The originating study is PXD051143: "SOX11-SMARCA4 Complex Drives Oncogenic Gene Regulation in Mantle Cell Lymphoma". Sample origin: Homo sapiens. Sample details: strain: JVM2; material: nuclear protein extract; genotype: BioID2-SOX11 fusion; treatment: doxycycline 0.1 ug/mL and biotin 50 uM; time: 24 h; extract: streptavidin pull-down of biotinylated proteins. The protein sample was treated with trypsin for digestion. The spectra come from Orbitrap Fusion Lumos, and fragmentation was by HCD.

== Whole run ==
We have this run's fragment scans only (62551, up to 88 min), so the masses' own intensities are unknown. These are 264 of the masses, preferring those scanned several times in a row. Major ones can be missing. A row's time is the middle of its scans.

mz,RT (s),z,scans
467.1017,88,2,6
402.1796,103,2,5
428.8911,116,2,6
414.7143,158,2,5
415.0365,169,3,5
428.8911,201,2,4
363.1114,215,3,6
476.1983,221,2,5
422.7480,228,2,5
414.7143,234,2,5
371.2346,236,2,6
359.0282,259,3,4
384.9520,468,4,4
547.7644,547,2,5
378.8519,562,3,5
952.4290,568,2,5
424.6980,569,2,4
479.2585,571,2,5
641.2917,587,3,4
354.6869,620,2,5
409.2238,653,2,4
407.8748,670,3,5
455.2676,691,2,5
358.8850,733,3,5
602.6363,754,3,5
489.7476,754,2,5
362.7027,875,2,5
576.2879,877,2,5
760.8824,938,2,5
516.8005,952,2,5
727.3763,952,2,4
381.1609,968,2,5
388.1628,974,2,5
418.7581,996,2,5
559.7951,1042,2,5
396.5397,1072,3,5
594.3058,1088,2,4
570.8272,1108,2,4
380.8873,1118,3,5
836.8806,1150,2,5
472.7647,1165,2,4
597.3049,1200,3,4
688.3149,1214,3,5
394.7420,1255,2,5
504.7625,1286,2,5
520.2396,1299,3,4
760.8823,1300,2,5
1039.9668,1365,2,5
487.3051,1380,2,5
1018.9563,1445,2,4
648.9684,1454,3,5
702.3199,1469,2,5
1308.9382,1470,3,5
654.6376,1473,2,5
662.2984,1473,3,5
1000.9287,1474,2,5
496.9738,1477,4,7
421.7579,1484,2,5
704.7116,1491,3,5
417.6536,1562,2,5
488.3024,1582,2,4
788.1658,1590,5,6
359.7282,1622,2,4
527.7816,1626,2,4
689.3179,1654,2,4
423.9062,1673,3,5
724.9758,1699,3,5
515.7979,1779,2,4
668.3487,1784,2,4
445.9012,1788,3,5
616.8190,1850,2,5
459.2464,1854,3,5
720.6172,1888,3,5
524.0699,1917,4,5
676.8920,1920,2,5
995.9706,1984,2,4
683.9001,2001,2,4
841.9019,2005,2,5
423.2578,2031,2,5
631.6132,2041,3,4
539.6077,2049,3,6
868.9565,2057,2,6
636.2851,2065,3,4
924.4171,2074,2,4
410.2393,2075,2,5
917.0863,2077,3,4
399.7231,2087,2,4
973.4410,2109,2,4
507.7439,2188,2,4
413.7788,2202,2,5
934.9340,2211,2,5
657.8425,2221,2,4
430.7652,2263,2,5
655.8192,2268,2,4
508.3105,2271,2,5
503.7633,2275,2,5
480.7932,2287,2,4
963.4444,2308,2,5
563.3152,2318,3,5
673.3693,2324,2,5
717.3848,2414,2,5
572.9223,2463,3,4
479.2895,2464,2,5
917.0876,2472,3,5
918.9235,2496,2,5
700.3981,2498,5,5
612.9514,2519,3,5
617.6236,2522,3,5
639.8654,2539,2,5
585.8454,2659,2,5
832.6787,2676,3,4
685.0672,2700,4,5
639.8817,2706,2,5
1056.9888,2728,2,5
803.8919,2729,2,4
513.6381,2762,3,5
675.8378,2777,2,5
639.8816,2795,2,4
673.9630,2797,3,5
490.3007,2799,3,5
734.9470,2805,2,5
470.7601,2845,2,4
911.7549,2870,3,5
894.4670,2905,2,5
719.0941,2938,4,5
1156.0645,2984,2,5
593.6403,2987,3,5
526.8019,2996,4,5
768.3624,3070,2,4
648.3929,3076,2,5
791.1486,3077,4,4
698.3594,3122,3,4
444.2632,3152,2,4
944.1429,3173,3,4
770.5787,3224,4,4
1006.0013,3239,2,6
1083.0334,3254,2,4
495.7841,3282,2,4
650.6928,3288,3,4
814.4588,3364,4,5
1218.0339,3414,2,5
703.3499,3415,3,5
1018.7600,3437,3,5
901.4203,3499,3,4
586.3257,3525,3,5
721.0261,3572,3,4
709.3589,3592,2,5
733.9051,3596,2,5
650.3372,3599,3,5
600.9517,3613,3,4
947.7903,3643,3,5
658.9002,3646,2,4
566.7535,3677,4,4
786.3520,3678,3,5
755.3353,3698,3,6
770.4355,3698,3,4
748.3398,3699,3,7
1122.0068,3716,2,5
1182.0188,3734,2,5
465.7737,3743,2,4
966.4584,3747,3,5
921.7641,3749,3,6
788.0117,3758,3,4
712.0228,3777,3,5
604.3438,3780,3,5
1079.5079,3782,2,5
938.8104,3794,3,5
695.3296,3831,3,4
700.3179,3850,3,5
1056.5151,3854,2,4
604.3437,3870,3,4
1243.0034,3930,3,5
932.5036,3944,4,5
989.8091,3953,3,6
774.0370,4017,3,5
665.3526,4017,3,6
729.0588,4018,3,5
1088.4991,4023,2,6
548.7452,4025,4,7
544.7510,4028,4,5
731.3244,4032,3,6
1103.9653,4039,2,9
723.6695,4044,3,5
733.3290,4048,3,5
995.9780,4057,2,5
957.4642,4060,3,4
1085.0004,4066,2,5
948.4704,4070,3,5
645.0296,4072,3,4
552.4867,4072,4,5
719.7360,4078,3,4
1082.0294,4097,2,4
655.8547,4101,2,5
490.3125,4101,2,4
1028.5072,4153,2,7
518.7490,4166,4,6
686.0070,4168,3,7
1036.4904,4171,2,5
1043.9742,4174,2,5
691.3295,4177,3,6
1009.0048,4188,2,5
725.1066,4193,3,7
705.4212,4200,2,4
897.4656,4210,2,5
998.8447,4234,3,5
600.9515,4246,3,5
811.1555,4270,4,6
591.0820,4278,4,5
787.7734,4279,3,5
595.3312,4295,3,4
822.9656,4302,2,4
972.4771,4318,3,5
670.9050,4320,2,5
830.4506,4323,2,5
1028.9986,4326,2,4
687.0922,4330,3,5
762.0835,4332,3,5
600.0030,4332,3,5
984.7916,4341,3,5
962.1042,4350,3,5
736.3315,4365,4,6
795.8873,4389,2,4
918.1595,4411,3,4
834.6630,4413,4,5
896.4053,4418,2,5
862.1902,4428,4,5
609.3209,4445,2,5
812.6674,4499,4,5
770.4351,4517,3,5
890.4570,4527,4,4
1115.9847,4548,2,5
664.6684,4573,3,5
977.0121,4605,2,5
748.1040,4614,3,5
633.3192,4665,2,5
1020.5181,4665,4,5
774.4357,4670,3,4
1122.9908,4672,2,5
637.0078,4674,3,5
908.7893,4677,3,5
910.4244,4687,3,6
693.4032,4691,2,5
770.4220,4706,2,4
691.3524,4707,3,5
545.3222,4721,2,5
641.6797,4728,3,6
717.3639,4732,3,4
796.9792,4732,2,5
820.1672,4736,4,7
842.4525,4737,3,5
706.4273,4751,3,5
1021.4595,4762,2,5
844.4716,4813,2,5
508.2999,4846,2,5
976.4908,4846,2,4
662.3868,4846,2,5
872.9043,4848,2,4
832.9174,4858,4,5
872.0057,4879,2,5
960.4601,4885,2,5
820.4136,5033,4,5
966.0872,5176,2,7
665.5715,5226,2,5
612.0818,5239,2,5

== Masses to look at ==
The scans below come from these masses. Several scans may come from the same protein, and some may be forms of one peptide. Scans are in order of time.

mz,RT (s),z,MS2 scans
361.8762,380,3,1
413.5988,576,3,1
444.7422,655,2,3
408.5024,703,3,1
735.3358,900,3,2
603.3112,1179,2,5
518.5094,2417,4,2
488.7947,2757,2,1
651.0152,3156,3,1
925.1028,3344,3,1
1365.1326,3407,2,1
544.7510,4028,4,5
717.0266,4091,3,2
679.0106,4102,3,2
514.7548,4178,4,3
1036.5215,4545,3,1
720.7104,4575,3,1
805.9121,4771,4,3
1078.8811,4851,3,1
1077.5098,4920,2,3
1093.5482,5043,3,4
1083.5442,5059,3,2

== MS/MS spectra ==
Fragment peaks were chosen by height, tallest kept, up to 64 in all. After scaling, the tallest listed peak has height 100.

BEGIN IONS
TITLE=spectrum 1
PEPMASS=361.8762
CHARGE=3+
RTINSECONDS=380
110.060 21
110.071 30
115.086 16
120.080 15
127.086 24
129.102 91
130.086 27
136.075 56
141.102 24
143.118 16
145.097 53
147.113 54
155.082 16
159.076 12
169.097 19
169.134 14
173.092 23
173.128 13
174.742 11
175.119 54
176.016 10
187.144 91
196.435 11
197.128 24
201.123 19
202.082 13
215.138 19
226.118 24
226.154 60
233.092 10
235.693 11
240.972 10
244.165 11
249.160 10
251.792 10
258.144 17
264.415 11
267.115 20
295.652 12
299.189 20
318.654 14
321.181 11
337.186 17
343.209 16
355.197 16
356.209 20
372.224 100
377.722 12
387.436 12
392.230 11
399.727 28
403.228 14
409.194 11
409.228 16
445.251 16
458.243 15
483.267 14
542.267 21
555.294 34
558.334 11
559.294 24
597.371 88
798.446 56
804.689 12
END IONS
Peak labels: y1-H2O 129.102, y1-NH3 130.086, a2 145.097, y1 147.113, b2-H2O 155.082, b2 173.092, y2-NH3 258.144, y5++ 299.189, b4-H2O 355.197, y6++ 356.209, y3 372.224, y7++ 399.727, y5 597.371, y7 798.446
Sequence: ATLSNPKPQK - probable

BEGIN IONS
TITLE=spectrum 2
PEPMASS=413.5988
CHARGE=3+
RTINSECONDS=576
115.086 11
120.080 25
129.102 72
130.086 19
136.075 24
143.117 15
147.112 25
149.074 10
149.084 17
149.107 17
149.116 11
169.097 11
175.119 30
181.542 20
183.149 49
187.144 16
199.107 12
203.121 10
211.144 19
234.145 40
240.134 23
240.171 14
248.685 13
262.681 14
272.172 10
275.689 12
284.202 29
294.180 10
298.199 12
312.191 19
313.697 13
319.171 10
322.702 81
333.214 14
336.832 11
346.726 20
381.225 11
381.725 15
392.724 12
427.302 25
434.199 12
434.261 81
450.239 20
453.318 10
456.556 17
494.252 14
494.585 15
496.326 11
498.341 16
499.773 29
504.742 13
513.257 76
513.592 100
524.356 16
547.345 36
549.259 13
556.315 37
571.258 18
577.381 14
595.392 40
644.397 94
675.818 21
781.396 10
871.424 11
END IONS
Peak labels: b2++ 129.102, y1-NH3 130.086, y1 147.112, y2 234.145, internal PAA 240.134, b2-NH3 240.171, b5++ 262.681, internal PIT-H2O 294.180, b6++ 298.199, internal PIT 312.191, y6-H2O++ 313.697, y6++ 322.702, y3 333.214, b7++ 346.726, y4 434.261, b4 453.318, b5 524.356, y5 547.345, b6-H2O 577.381, b6 595.392, y6 644.397
Sequence: KKVPAAPITVSK - confident

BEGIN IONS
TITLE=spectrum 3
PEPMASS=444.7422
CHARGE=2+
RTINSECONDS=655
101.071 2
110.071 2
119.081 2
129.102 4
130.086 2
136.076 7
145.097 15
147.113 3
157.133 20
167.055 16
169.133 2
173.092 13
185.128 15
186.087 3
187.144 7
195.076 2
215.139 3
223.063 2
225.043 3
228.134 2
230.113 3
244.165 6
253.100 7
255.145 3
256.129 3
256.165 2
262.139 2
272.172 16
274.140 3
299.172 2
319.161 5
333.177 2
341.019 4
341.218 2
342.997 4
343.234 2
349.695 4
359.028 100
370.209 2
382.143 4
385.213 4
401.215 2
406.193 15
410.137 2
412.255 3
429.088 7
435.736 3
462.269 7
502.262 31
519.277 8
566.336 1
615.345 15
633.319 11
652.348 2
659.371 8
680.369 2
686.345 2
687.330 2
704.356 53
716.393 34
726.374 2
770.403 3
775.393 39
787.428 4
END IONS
Peak labels: y1-H2O 129.102, y1-NH3 130.086, y1 147.113, a2 157.133, b2 185.128, b3 256.165, y2 262.139, internal ANI 299.172, y3 319.161, b4 370.209, y4 406.193, parent-H2O++ 435.736, y5 519.277, y6 633.319, y7-H2O 686.345, y7-NH3 687.330, y7 704.356, y8 775.393
Sequence: LAANISGDK - confident
Looks chimeric with: TATITEPR (2+), giving b2 173.092, y2 272.172, b3 274.140, y3 401.215, y4 502.262, y5 615.345, y6 716.393, y7 787.428

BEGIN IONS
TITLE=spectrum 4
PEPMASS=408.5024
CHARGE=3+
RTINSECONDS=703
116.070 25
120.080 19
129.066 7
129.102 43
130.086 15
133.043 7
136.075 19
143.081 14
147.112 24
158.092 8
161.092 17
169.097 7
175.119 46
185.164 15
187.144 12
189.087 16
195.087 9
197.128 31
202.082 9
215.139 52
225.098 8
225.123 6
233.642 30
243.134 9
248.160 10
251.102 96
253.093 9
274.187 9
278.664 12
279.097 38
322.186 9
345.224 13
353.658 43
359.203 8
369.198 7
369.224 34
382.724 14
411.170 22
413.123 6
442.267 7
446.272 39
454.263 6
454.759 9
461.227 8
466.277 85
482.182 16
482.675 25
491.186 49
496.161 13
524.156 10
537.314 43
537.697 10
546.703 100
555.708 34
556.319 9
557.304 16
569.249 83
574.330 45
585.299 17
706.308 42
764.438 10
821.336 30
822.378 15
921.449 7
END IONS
Peak labels: Imm-F 120.080, Imm-C(cam) 133.043, y1-NH3 158.092, y1 175.119, a2 215.139, b2-H2O 225.123, b2 243.134, y2 322.186, y5++ 353.658, y6++ 411.170, internal C[Carbamidomethyl]DH 413.123, y7-H2O++ 482.182, y7-NH3++ 482.675, y7++ 491.186, y8-H2O++ 546.703, y8++ 555.708, y4 569.249, y5 706.308, y6 821.336
Sequence: LEC[Carbamidomethyl]DHC[Carbamidomethyl]SFR - confident

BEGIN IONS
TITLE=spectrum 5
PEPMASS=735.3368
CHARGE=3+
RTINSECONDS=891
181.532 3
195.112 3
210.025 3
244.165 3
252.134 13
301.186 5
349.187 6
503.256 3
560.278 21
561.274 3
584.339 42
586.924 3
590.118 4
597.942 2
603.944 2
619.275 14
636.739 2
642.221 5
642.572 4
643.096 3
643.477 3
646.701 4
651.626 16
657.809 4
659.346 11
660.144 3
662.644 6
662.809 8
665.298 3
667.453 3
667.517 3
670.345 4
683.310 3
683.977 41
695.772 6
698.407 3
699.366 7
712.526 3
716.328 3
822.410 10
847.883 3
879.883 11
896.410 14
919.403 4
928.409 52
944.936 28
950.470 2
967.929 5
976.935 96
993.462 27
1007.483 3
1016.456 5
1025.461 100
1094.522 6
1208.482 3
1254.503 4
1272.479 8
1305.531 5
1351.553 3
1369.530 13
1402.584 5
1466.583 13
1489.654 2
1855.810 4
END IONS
Peak labels: internal PP 195.112, y2 244.165, b3 252.134, y3 301.186, b4 349.187, y6 584.339, y18+++ 651.626, y19+++ 683.977, y7 699.366, y20+++ 716.328, y16-CH4SO++ 847.883, y16++ 879.883, y17-CH4SO++ 896.410, y17-H2O++ 919.403, y17++ 928.409, y18-CH4SO++ 944.936, y18-H2O++ 967.929, y18++ 976.935, y19-CH4SO++ 993.462, y19-H2O++ 1016.456, y19++ 1025.461, y13 1489.654, y17 1855.810
Sequence: GPPPPPGDENREM[Oxidation]DDPSVGPK - probable

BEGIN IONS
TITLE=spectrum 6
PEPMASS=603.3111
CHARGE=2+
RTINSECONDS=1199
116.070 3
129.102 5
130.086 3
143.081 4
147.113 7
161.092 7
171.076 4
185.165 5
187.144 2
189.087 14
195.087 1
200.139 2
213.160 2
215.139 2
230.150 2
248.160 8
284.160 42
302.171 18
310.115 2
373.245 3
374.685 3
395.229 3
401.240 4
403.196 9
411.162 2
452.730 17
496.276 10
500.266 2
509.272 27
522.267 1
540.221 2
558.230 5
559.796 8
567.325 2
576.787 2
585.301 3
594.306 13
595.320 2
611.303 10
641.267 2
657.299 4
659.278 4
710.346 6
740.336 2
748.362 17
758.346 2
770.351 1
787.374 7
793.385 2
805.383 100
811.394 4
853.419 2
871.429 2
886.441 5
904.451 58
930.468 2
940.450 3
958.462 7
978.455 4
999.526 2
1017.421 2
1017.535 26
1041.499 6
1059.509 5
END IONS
Peak labels: y1-H2O 129.102, y1-NH3 130.086, y1 147.113, a2 161.092, b2-H2O 171.076, internal LV-CO 185.165, internal TL-CO 187.144, b2 189.087, internal GH 195.087, internal LV 213.160, internal TL 215.139, y2-H2O 230.150, y2 248.160, b3-H2O 284.160, b3 302.171, internal GHD 310.115, a4 373.245, y6++ 374.685, y3 395.229, b4 401.240, y7++ 403.196, internal GHDT 411.162, y8++ 452.730, y4 496.276, y9-H2O++ 500.266, y9++ 509.272, y10++ 559.796, a6 567.325, parent-H2O++ 594.306, b6 595.320, y5 611.303, b7 710.346, y6 748.362, y7-H2O 787.374, b8-H2O 793.385, y7 805.383, b8 811.394, y8-H2O 886.441, y8 904.451, a9 930.468, b9-H2O 940.450, b9 958.462, y9-H2O 999.526, y9 1017.535, b10-H2O 1041.499, b10 1059.509
Sequence: STLVGHDTFTK - confident

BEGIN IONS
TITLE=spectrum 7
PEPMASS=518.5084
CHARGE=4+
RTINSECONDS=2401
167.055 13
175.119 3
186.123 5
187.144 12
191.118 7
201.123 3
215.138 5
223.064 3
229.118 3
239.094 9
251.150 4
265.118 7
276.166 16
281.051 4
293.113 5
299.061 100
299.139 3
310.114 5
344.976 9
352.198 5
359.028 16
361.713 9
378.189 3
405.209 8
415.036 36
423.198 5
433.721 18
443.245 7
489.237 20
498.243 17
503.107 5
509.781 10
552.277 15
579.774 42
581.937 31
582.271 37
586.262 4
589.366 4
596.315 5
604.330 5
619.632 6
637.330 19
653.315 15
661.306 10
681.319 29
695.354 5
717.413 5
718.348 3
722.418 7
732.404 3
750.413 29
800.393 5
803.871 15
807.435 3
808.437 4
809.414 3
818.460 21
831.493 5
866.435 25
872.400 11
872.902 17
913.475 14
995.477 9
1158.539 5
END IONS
Peak labels: y1 175.119, internal GK 186.123, a2 187.144, internal DL-CO 201.123, b2 215.138, internal DL 229.118, internal IH 251.150, internal YE-CO 265.118, y2 276.166, internal YE 293.113, internal HGD 310.114, internal TIH 352.198, y3 405.209, internal IHGD 423.198, y7++ 433.721, y8-H2O++ 489.237, y8++ 498.243, y4 552.277, y9++ 579.774, y14+++ 581.937, y14+++ iso1 582.271, y15+++ 619.632, b6 637.330, y16+++ 653.315, y10++ 661.306, y5 681.319, a7 722.418, b7-H2O 732.404, b7 750.413, y13++ 803.871, y6 809.414, y7 866.435, y14++ 872.400, y14++ iso1 872.902, b8 913.475, y8 995.477, y9 1158.539
Sequence: LTIHGDLYYEGKEFETR - confident

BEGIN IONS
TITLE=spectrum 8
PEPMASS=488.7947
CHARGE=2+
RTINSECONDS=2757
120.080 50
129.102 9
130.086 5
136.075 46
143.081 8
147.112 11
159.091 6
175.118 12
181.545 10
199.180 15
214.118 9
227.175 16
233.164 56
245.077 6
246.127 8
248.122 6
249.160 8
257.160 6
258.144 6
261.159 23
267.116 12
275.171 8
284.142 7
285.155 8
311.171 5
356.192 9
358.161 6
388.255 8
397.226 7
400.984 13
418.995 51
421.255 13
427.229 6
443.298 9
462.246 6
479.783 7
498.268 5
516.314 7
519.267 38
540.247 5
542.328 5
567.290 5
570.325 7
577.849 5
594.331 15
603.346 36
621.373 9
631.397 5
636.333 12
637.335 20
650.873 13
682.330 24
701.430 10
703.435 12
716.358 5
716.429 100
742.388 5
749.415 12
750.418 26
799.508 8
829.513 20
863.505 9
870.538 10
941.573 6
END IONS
Peak labels: Imm-F 120.080, y1-H2O 129.102, y1-NH3 130.086, y1 147.112, a2 233.164, y2-H2O 257.160, y2-NH3 258.144, b2 261.159, y2 275.171, y3 388.255, y4 516.314, y5 603.346, y6 716.429, y7 829.513
Sequence: FLLSQLQK - confident

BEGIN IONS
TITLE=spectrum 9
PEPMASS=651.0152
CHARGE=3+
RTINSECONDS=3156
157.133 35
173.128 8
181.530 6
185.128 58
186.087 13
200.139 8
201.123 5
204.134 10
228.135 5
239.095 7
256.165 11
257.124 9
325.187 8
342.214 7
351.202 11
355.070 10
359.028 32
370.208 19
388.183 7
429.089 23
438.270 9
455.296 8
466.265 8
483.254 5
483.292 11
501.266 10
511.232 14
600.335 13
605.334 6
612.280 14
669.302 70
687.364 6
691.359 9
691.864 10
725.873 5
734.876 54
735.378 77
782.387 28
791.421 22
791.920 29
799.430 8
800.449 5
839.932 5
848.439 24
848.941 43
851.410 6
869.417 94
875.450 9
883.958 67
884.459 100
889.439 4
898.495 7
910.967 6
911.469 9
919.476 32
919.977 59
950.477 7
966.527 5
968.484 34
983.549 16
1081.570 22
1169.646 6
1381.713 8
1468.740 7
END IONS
Relative to scan 3, the neutral mass is about 1062.55 Da heavier. Shared peaks include that scan's b2, b3 and b4. Moved by the same mass: scan 3's y3 to 1381.713 (y13 here), y4 to 1468.740 (y14 here).
Peak labels: a2 157.133, internal IS-CO 173.128, b2 185.128, internal AN 186.087, internal NI-CO 200.139, internal IS 201.123, y2 204.134, internal NI 228.135, b3 256.165, internal AAN 257.124, a4 342.214, y3 351.202, b4 370.208, internal SGDK 388.183, a5 455.296, b5-NH3 466.265, b5 483.292, y4 511.232, y11++ 605.334, y5 612.280, y6 669.302, y13++ 691.359, y13++ iso1 691.864, y14-H2O++ 725.873, y14++ 734.876, y14++ iso1 735.378, y7 782.387, y15++ 791.421, b16-H2O++ 791.920, y16-NH3++ 839.932, y16++ 848.439, y16++ iso1 848.941, y8-H2O 851.410, y8 869.417, y17-NH3++ 875.450, y17++ 883.958, y17++ iso1 884.459, y18-NH3++ 910.967, y18-NH3++ iso1 911.469, y18++ 919.476, y18++ iso1 919.977, y9-H2O 950.477, b10-NH3 966.527, y9 968.484, b10 983.549, y10 1081.570, b12 1169.646, y13 1381.713, y14 1468.740
Sequence: LAANISGDKLVSLGTC[Carbamidomethyl]FGK - confident

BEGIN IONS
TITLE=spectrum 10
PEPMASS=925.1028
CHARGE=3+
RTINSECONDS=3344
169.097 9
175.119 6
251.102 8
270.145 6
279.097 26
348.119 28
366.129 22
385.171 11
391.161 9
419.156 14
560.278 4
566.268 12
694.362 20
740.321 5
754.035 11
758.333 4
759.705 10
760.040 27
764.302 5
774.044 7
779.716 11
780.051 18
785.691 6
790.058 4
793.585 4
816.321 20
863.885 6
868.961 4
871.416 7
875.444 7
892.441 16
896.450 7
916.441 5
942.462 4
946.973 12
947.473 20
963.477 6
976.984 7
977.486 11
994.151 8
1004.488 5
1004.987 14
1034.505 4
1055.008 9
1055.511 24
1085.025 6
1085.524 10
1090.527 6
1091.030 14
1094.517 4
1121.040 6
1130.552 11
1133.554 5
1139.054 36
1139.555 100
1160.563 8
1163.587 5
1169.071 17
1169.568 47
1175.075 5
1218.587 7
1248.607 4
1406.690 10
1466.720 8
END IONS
Peak labels: no ion series assigned
Sequence: no confident match

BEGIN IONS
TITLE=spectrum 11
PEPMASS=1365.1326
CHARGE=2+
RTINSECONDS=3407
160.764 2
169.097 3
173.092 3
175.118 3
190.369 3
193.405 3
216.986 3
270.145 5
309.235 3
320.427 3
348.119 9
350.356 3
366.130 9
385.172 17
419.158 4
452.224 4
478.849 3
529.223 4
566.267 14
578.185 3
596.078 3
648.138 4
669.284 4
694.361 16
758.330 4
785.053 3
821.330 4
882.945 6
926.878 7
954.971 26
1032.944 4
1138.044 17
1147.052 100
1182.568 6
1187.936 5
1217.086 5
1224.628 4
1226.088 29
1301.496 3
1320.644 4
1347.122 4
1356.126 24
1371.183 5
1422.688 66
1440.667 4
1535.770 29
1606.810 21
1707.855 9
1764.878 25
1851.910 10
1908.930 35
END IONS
Peak labels: internal AP 169.097, internal AT 173.092, y1 175.118, internal PAT 270.145, b3-H2O 348.119, b3 366.130, internal PATD 385.172, b4-H2O 419.158, y3 452.224, internal PATDGS 529.223, y4 566.267, y5 694.361, b8 821.330, y15++ 882.945, y17++ 954.971, y21-H2O++ 1138.044, y21++ 1147.052, y22++ 1182.568, y23-H2O++ 1217.086, y23++ 1226.088, parent-H2O++ 1356.126, y11 1422.688, y12 1535.770, y13 1606.810, y14 1707.855, y15 1764.878, y16 1851.910, y17 1908.930
Sequence: YDSAPATDGSGTALGWT[Formyl]VAWKNNYR - likely

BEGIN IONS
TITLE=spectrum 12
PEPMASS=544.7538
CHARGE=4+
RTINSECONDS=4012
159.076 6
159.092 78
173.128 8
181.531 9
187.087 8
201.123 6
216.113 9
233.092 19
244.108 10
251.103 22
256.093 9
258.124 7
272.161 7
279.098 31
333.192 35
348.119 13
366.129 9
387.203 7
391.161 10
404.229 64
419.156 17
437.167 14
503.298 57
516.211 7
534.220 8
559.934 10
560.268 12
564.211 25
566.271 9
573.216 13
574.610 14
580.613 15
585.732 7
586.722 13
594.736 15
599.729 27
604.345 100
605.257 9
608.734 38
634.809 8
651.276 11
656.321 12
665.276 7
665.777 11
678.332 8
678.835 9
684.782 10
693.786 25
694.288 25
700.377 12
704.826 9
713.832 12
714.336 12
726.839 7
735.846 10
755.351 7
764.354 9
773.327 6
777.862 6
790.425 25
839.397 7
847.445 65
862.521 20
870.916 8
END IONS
Peak labels: internal SA 159.076, Imm-W 159.092, internal TV-CO 173.128, internal TV 201.123, internal GW-CO 216.113, internal GW 244.108, a2 251.103, internal AW 258.124, internal TVA 272.161, b2 279.098, y2 333.192, b3-H2O 348.119, b3 366.129, y3-NH3 387.203, y3 404.229, b4-H2O 419.156, b4 437.167, y4 503.298, b5-H2O 516.211, b5 534.220, y5 604.345, b6 605.257, y15-NH3++ 777.862, y6 790.425, y7 847.445
Sequence: YDSAPATDGSGTALGWTVAWK + a sodium ion in place of a proton (+21.982 Da) (site open) - probable

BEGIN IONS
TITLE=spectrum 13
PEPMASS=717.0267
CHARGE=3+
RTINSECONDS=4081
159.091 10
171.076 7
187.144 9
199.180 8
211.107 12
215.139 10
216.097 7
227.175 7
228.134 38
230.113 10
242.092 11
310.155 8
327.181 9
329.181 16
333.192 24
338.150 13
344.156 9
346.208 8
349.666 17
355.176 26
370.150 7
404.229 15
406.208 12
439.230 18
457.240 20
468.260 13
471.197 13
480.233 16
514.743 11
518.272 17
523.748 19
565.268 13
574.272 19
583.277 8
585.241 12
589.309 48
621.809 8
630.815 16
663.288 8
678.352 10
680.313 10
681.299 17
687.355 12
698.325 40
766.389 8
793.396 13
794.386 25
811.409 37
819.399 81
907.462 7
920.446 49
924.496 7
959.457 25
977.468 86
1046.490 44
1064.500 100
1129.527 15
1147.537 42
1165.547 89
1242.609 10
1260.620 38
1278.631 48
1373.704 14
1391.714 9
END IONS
Peak labels: no ion series assigned
Sequence: no reliable match

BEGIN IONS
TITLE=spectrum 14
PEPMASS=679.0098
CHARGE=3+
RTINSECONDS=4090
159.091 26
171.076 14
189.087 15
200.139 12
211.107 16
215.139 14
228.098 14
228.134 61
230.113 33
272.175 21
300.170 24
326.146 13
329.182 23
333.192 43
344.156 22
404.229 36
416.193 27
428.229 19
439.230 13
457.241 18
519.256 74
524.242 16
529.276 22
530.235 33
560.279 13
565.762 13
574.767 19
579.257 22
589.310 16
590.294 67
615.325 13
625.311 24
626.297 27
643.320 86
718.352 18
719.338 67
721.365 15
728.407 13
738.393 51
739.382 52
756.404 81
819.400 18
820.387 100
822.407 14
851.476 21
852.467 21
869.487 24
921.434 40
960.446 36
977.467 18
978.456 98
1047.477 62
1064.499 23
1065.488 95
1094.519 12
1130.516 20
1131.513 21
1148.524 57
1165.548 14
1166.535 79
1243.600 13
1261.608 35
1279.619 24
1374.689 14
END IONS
Peak labels: Imm-W 159.091, internal TS-H2O 171.076, internal TS 189.087, a2 200.139, b2-NH3 211.107, internal LT 215.139, b2 228.134, internal TQ 230.113, internal WL-CO 272.175, internal WL 300.170, internal NTQ-H2O 326.146, b3 329.182, y2 333.192, internal NTQ 344.156, y3 404.229, internal TQW 416.193, internal QWL 428.229, b4-H2O 439.230, b4 457.241, y4 519.256, y10-H2O++ 524.242, internal TQWL 529.276, internal NTQW 530.235, y11-H2O++ 574.767, y5 590.294, a5 615.325, b5-H2O 625.311, b5-NH3 626.297, b5 643.320, y6 719.338, a6 728.407, b6-H2O 738.393, b6-NH3 739.382, b6 756.404, y7 820.387, b7-H2O 851.476, b7-NH3 852.467, b7 869.487, y8 921.434, y9-H2O 960.446, y9 978.456, y10-H2O 1047.477, y10 1065.488, y11-H2O 1148.524, y11 1166.535, y12-H2O 1261.608, y12 1279.619, y13-H2O 1374.689
Sequence: INTQWLLTSGTTEAN[Deamidated]AWK - confident

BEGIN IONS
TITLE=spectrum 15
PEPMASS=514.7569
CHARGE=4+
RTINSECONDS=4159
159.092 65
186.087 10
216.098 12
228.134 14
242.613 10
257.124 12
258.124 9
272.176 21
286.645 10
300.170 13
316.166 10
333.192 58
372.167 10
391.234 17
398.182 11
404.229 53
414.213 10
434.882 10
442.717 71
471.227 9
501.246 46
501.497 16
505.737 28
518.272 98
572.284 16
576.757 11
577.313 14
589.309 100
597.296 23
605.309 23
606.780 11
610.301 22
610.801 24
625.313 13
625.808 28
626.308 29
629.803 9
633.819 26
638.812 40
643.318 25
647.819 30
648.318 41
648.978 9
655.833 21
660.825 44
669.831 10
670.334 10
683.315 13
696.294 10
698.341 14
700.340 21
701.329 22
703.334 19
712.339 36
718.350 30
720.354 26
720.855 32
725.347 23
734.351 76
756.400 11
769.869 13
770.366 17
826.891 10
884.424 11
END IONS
Peak labels: Imm-W 159.092, b2 228.134, internal ANA 257.124, y5-NH3++ 286.645, y2-NH3 316.166, y2 333.192, internal NAW 372.167, y3 404.229, y4-NH3 501.246, y4 518.272, y5-NH3 572.284, y5 589.309, b5-H2O 625.313, b5 643.318, y13-H2O++ 698.341, b6 756.400
Sequence: INTQWLLTSGTTEANAWK with a sodium ion in place of a proton (+21.982 Da); the site is not settled - possible

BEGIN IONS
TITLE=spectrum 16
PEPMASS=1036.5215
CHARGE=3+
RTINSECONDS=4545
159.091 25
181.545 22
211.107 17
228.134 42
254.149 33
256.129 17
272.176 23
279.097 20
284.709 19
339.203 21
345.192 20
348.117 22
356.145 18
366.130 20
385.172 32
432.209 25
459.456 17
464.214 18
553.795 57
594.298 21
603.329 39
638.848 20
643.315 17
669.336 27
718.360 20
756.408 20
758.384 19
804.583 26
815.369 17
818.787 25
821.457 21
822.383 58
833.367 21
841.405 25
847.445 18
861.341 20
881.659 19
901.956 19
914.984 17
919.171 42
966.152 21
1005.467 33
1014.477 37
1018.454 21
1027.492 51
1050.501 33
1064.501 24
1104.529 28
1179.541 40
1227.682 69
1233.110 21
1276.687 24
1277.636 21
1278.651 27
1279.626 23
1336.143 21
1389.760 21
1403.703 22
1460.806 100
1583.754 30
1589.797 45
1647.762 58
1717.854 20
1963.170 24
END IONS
Peak labels: internal PEE 356.145, b11++ 553.795, y5 594.298, b12++ 603.329, b13++ 638.848, y7-CH4SO 758.384, y14-H2O++ 815.369, b8 821.457, y7 822.383, y9 1050.501, y10 1179.541, b13 1276.687, b14 1389.760, b15 1460.806, y14-CH4SO 1583.754, y14 1647.762
Sequence: KGPAPELQGVEVALAPEELELDPMAM[Oxidation]TQK - unlikely

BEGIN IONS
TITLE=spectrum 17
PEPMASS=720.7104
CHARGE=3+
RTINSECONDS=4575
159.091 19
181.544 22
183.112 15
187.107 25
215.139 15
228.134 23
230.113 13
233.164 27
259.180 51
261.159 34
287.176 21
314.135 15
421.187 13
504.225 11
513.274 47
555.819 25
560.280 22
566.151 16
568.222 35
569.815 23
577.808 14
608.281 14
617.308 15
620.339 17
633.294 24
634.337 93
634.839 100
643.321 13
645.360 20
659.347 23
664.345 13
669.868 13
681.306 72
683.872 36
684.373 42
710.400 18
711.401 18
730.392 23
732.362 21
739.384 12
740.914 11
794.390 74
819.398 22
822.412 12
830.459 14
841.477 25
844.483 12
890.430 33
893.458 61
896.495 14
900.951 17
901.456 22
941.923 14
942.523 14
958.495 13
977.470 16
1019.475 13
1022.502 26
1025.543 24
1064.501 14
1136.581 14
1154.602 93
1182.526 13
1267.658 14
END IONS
Peak labels: a2 233.164, b2 261.159, y3 421.187, y4-CH4SO 504.225, b8++ 513.274, y4 568.222, b9++ 569.815, y5-CH4SO 617.308, b10++ 634.337, b10++ iso1 634.839, y5 681.306, b11++ 683.872, b11++ iso1 684.373, b6 710.400, y6-CH4SO 730.392, y6 794.390, y7 893.458, b7 896.495, y14++ 900.951, y14++ iso1 901.456, y8 1022.502, b8 1025.543, b10 1267.658
Sequence: FLVHNVK[Carboxymethyl]ELEVLLM[Oxidation]C[Carbamidomethyl]NK - likely

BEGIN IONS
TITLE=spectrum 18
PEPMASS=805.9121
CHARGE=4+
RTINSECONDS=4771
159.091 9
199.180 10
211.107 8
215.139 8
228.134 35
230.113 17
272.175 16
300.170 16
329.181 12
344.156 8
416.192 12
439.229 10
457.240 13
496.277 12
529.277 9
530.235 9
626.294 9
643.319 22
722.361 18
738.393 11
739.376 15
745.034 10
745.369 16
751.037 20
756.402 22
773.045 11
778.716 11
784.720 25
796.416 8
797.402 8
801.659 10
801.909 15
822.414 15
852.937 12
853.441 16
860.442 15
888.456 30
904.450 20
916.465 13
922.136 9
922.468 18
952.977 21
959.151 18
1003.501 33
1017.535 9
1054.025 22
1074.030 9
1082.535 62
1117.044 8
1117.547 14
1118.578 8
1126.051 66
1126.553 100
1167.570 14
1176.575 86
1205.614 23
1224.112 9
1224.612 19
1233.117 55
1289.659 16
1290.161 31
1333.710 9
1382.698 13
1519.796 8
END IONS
Against scan 6, this peptide measures about 2015.01 Da heavier. Recurring here: that scan's y4, y8 and y9.
Peak labels: Imm-W 159.091, b2-NH3 211.107, internal LT 215.139, b2 228.134, internal TQ 230.113, internal WL-CO 272.175, internal WL 300.170, b3 329.181, internal NTQ 344.156, internal TQW 416.192, b4-H2O 439.229, b4 457.240, y4 496.277, internal TQWL 529.277, internal NTQW 530.235, b5-NH3 626.294, b5 643.319, b6-H2O 738.393, b6-NH3 739.376, y21+++ 751.037, b6 756.402, y22+++ 784.720, parent-NH3++++ 801.659, parent-NH3++++ iso1 801.909, y23+++ 822.414, y15++ 852.937, y15++ iso1 853.441, y16++ 888.456, y8 904.450, y25+++ 922.136, y25+++ iso1 922.468, y17++ 952.977, y18++ 1003.501, y9 1017.535, y19++ 1054.025, y20-NH3++ 1074.030, y20++ 1082.535, y21-H2O++ 1117.044, y21-NH3++ 1117.547, y10 1118.578, y21++ 1126.051, y21++ iso1 1126.553, y22-H2O++ 1167.570, y22++ 1176.575, y11 1205.614, y23-H2O++ 1224.112, y23-NH3++ 1224.612, y23++ 1233.117, y24++ 1289.659, y24++ iso1 1290.161, y12 1333.710, y25++ 1382.698, y13 1519.796
Sequence: INTQWLLTSGTTEANAWKSTLVGHDTFTK - confident

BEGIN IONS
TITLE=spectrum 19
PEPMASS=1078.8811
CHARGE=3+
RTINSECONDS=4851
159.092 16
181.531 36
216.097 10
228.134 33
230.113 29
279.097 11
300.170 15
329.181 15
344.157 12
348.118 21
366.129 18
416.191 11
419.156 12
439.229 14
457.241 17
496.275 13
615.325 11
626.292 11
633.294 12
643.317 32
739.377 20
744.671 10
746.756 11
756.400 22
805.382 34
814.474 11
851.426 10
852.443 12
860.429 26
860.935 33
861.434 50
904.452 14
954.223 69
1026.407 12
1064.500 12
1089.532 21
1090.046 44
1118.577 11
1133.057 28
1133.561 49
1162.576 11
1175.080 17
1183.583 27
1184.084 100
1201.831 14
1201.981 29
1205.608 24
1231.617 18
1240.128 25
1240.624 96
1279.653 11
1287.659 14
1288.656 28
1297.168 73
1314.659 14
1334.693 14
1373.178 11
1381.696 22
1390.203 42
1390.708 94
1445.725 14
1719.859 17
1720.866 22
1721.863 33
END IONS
Compared with scan 18, this peptide measures about 14.00 Da heavier. The peaks in common include scan 18's b3, b4, b5, b6, y4, y8, y10 and y11. Moved by the same mass, divided by the ion's charge: that scan's y20++ to 1089.532, y21++ to 1133.057, y22++ to 1183.583, y23++ to 1240.128.
Peak labels: Imm-W 159.092, b2 228.134, b3 329.181, internal NTQ 344.157, internal TQW 416.191, b4-H2O 439.229, b4 457.241, y4 496.275, a5 615.325, b5-NH3 626.292, b5 643.317, b6-NH3 739.377, b6 756.400, y7 805.382, y15-NH3++ 851.426, y8 904.452, y20++ 1089.532, y10 1118.577, y21++ 1133.057, y21++ iso1 1133.561, y22++ 1183.583, y11 1205.608, y23-NH3++ 1231.617, y23++ 1240.128, y24-H2O++ 1287.659, b13 1445.725
Sequence: INTQWLLTSGTTEANAWK[Methyl]STLVGHDTFTK - likely; INTQWLLTSGTTE[Methyl]ANAWKSTLVGHDTFTK - unlikely

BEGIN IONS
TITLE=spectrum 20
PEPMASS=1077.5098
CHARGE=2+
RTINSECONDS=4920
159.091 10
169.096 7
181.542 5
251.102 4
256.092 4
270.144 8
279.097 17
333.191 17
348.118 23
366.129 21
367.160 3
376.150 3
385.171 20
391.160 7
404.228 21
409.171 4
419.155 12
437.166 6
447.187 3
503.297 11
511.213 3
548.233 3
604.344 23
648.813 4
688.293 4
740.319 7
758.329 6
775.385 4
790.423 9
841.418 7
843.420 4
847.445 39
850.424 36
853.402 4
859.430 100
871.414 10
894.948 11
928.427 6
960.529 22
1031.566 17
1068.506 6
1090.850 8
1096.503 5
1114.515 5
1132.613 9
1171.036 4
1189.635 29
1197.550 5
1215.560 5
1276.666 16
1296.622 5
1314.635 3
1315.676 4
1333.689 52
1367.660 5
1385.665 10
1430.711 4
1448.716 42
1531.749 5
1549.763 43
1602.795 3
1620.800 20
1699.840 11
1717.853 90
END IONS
Against scan 12, this peptide measures about 21.98 Da lighter. Shared peaks include scan 12's b3, b4, y2, y3, y4, y5, y6 and y7.
Peak labels: Imm-W 159.091, internal AP 169.096, a2 251.102, internal PAT 270.144, b2 279.097, y2 333.191, b3-H2O 348.118, b3 366.129, internal PATD 385.171, y3 404.228, a4 409.171, b4-H2O 419.155, b4 437.166, y4 503.297, y5 604.344, b7-H2O 688.293, y15++ 775.385, y6 790.423, y7 847.445, y17-H2O++ 850.424, y17++ 859.430, y18++ 894.948, y8 960.529, y9 1031.566, parent-H2O++ 1068.506, y10 1132.613, y11 1189.635, y12 1276.666, y13-H2O 1315.676, y13 1333.689, y14-H2O 1430.711, y14 1448.716, y15-H2O 1531.749, y15 1549.763, y16-H2O 1602.795, y16 1620.800, y17-H2O 1699.840, y17 1717.853
Sequence: YDSAPATDGSGTALGWTVAWK - confident

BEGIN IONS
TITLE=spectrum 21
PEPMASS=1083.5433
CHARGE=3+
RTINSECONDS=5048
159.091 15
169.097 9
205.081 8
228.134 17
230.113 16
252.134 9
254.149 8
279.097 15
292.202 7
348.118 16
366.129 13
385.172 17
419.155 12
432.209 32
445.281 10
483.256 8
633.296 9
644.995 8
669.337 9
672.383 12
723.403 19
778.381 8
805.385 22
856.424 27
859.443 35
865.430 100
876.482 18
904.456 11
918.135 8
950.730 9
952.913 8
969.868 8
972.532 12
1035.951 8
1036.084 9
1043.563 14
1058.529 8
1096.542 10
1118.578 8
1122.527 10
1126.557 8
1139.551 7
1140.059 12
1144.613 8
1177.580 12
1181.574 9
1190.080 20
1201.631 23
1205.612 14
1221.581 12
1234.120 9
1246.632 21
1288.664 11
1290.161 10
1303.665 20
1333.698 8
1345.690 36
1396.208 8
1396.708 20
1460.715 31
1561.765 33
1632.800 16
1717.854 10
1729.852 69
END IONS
Peak labels: Imm-W 159.091, b2 228.134, y7 805.385, y8 904.456, y20++ 1096.542, y10 1118.578, y21++ 1140.059, y22-H2O++ 1181.574, y11 1205.612, y24++ 1303.665, y12 1333.698, y25++ 1396.708, y26++ 1460.715, b16 1729.852
Sequence: INTQWLLTSGT[Formyl]TEANAWKSTLVGHDTFTK - unlikely; INTQWLLTSGTT[Formyl]EANAWKSTLVGHDTFTK - unlikely

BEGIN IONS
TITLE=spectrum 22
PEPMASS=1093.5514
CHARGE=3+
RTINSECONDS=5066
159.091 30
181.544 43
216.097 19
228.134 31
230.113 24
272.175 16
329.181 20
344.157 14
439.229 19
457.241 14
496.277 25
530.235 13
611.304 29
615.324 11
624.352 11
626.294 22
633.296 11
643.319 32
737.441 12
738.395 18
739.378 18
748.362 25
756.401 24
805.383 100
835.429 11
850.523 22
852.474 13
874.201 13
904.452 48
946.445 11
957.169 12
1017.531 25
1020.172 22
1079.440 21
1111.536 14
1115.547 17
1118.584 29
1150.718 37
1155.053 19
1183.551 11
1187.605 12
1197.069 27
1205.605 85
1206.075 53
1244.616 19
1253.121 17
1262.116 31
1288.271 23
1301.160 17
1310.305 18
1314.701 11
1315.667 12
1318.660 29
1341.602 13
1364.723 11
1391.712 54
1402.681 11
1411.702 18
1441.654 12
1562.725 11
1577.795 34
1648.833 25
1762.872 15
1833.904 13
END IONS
Compared with scan 18, this peptide measures about 58.01 Da heavier. Recurring here: that scan's b4, b5, b6, y4, y8, y9, y10 and y11. Shifted by that mass, divided by the ion's charge: that scan's y12 to 1391.712, y13 to 1577.795, y20++ to 1111.536, y21++ to 1155.053, y23++ to 1262.116.
Peak labels: Imm-W 159.091, internal NT 216.097, b2 228.134, internal TQ 230.113, b3 329.181, internal NTQ 344.157, b4-H2O 439.229, b4 457.241, y4 496.277, internal NTQW 530.235, y5 611.304, a5 615.324, b5-NH3 626.294, b5 643.319, b6-H2O 738.395, b6-NH3 739.378, y6 748.362, b6 756.401, y7 805.383, y8 904.452, y9 1017.531, y20++ 1111.536, y10 1118.584, y21++ 1155.053, y11-H2O 1187.605, y22-NH3++ 1197.069, y11 1205.605, y23-H2O++ 1253.121, y23++ 1262.116, y24++ 1318.660, y12 1391.712, y25++ 1411.702, y13 1577.795, y14 1648.833, y15 1762.872, y16 1833.904
Sequence: INTQWLLTSGTTEANAWK[Carboxymethyl]STLVGHDTFTK - likely

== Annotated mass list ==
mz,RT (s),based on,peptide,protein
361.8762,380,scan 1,ATLSNPKPQK,CHAMP1
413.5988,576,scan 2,KKVPAAPITVSK,ZNF512B
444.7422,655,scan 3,LAANISGDK,NIP7
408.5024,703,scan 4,LEC[Carbamidomethyl]DHC[Carbamidomethyl]SFR,CHAMP1
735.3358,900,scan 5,GPPPPPGDENREM[Oxidation]DDPSVGPK,SF3B2
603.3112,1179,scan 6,STLVGHDTFTK,"Streptavidin (P22629) of Streptomyces avidinii, a contaminant"
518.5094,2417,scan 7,LTIHGDLYYEGKEFETR,SF3B2
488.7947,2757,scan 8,FLLSQLQK,OAS2
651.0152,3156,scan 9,LAANISGDKLVSLGTC[Carbamidomethyl]FGK,NIP7
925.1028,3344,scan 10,unknown,-
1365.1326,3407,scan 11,YDSAPATDGSGTALGWT[Formyl]VAWKNNYR (uncertain),"Streptavidin (P22629) of Streptomyces avidinii, a contaminant, if the peptide is right"
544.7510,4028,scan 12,"YDSAPATDGSGTALGWTVAWK plus a sodium ion in place of a proton (+21.982 Da), site not determined","Streptavidin (P22629) of Streptomyces avidinii, a contaminant"
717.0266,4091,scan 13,unknown,-
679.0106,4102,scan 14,INTQWLLTSGTTEAN[Deamidated]AWK,"Streptavidin (P22629) of Streptomyces avidinii, a contaminant"
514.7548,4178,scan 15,INTQWLLTSGTTEANAWK + a sodium ion in place of a proton (+21.982 Da) (site open) (only a guess),"Streptavidin (P22629) of Streptomyces avidinii, a contaminant, if the peptide is right"
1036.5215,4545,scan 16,KGPAPELQGVEVALAPEELELDPMAM[Oxidation]TQK (only a guess),"SF3B2, if the peptide is right"
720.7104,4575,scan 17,FLVHNVK[Carboxymethyl]ELEVLLM[Oxidation]C[Carbamidomethyl]NK (uncertain),"RPL32, if the peptide is right"
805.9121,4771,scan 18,INTQWLLTSGTTEANAWKSTLVGHDTFTK,"Streptavidin (P22629) of Streptomyces avidinii, a contaminant"
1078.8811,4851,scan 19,INTQWLLTSGTTEANAWK[Methyl]STLVGHDTFTK (site uncertain),"Streptavidin (P22629) of Streptomyces avidinii, a contaminant"
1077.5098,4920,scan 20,YDSAPATDGSGTALGWTVAWK,"Streptavidin (P22629) of Streptomyces avidinii, a contaminant"
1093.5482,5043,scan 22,INTQWLLTSGTTEANAWK[Carboxymethyl]STLVGHDTFTK (uncertain),"Streptavidin (P22629) of Streptomyces avidinii, a contaminant, if the peptide is right"
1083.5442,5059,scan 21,INTQWLLTSGT[Formyl]TEANAWKSTLVGHDTFTK (only a guess),"Streptavidin (P22629) of Streptomyces avidinii, a contaminant, if the peptide is right"

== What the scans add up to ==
- Scans 1 and 4: 2 peptides of Chromosome alignment-maintaining phosphoprotein 1 (CHAMP1, Q96JM3). These scans cover residues 14-22 and 220-229 of its 812 residues.
- Scans 3 and 9: 2 peptides of 60S ribosome subunit biogenesis protein NIP7 homolog (NIP7, Q9Y221). These scans cover residues 54-72 of its 180 residues.
- Scans 5 and 7: 2 peptides of Splicing factor 3B subunit 2 (SF3B2, Q13435). These scans cover residues 248-268 and 584-600 of its 895 residues. Scan 16 may belong here too.
- Scans 6, 12, 14, 18, 19 and 20: 4 peptides of Streptavidin (P22629, Streptomyces avidinii), a common contaminant. These scans cover residues 84-104 and 128-156 of its 183 residues. Scans 11, 15, 21 and 22 may belong here too.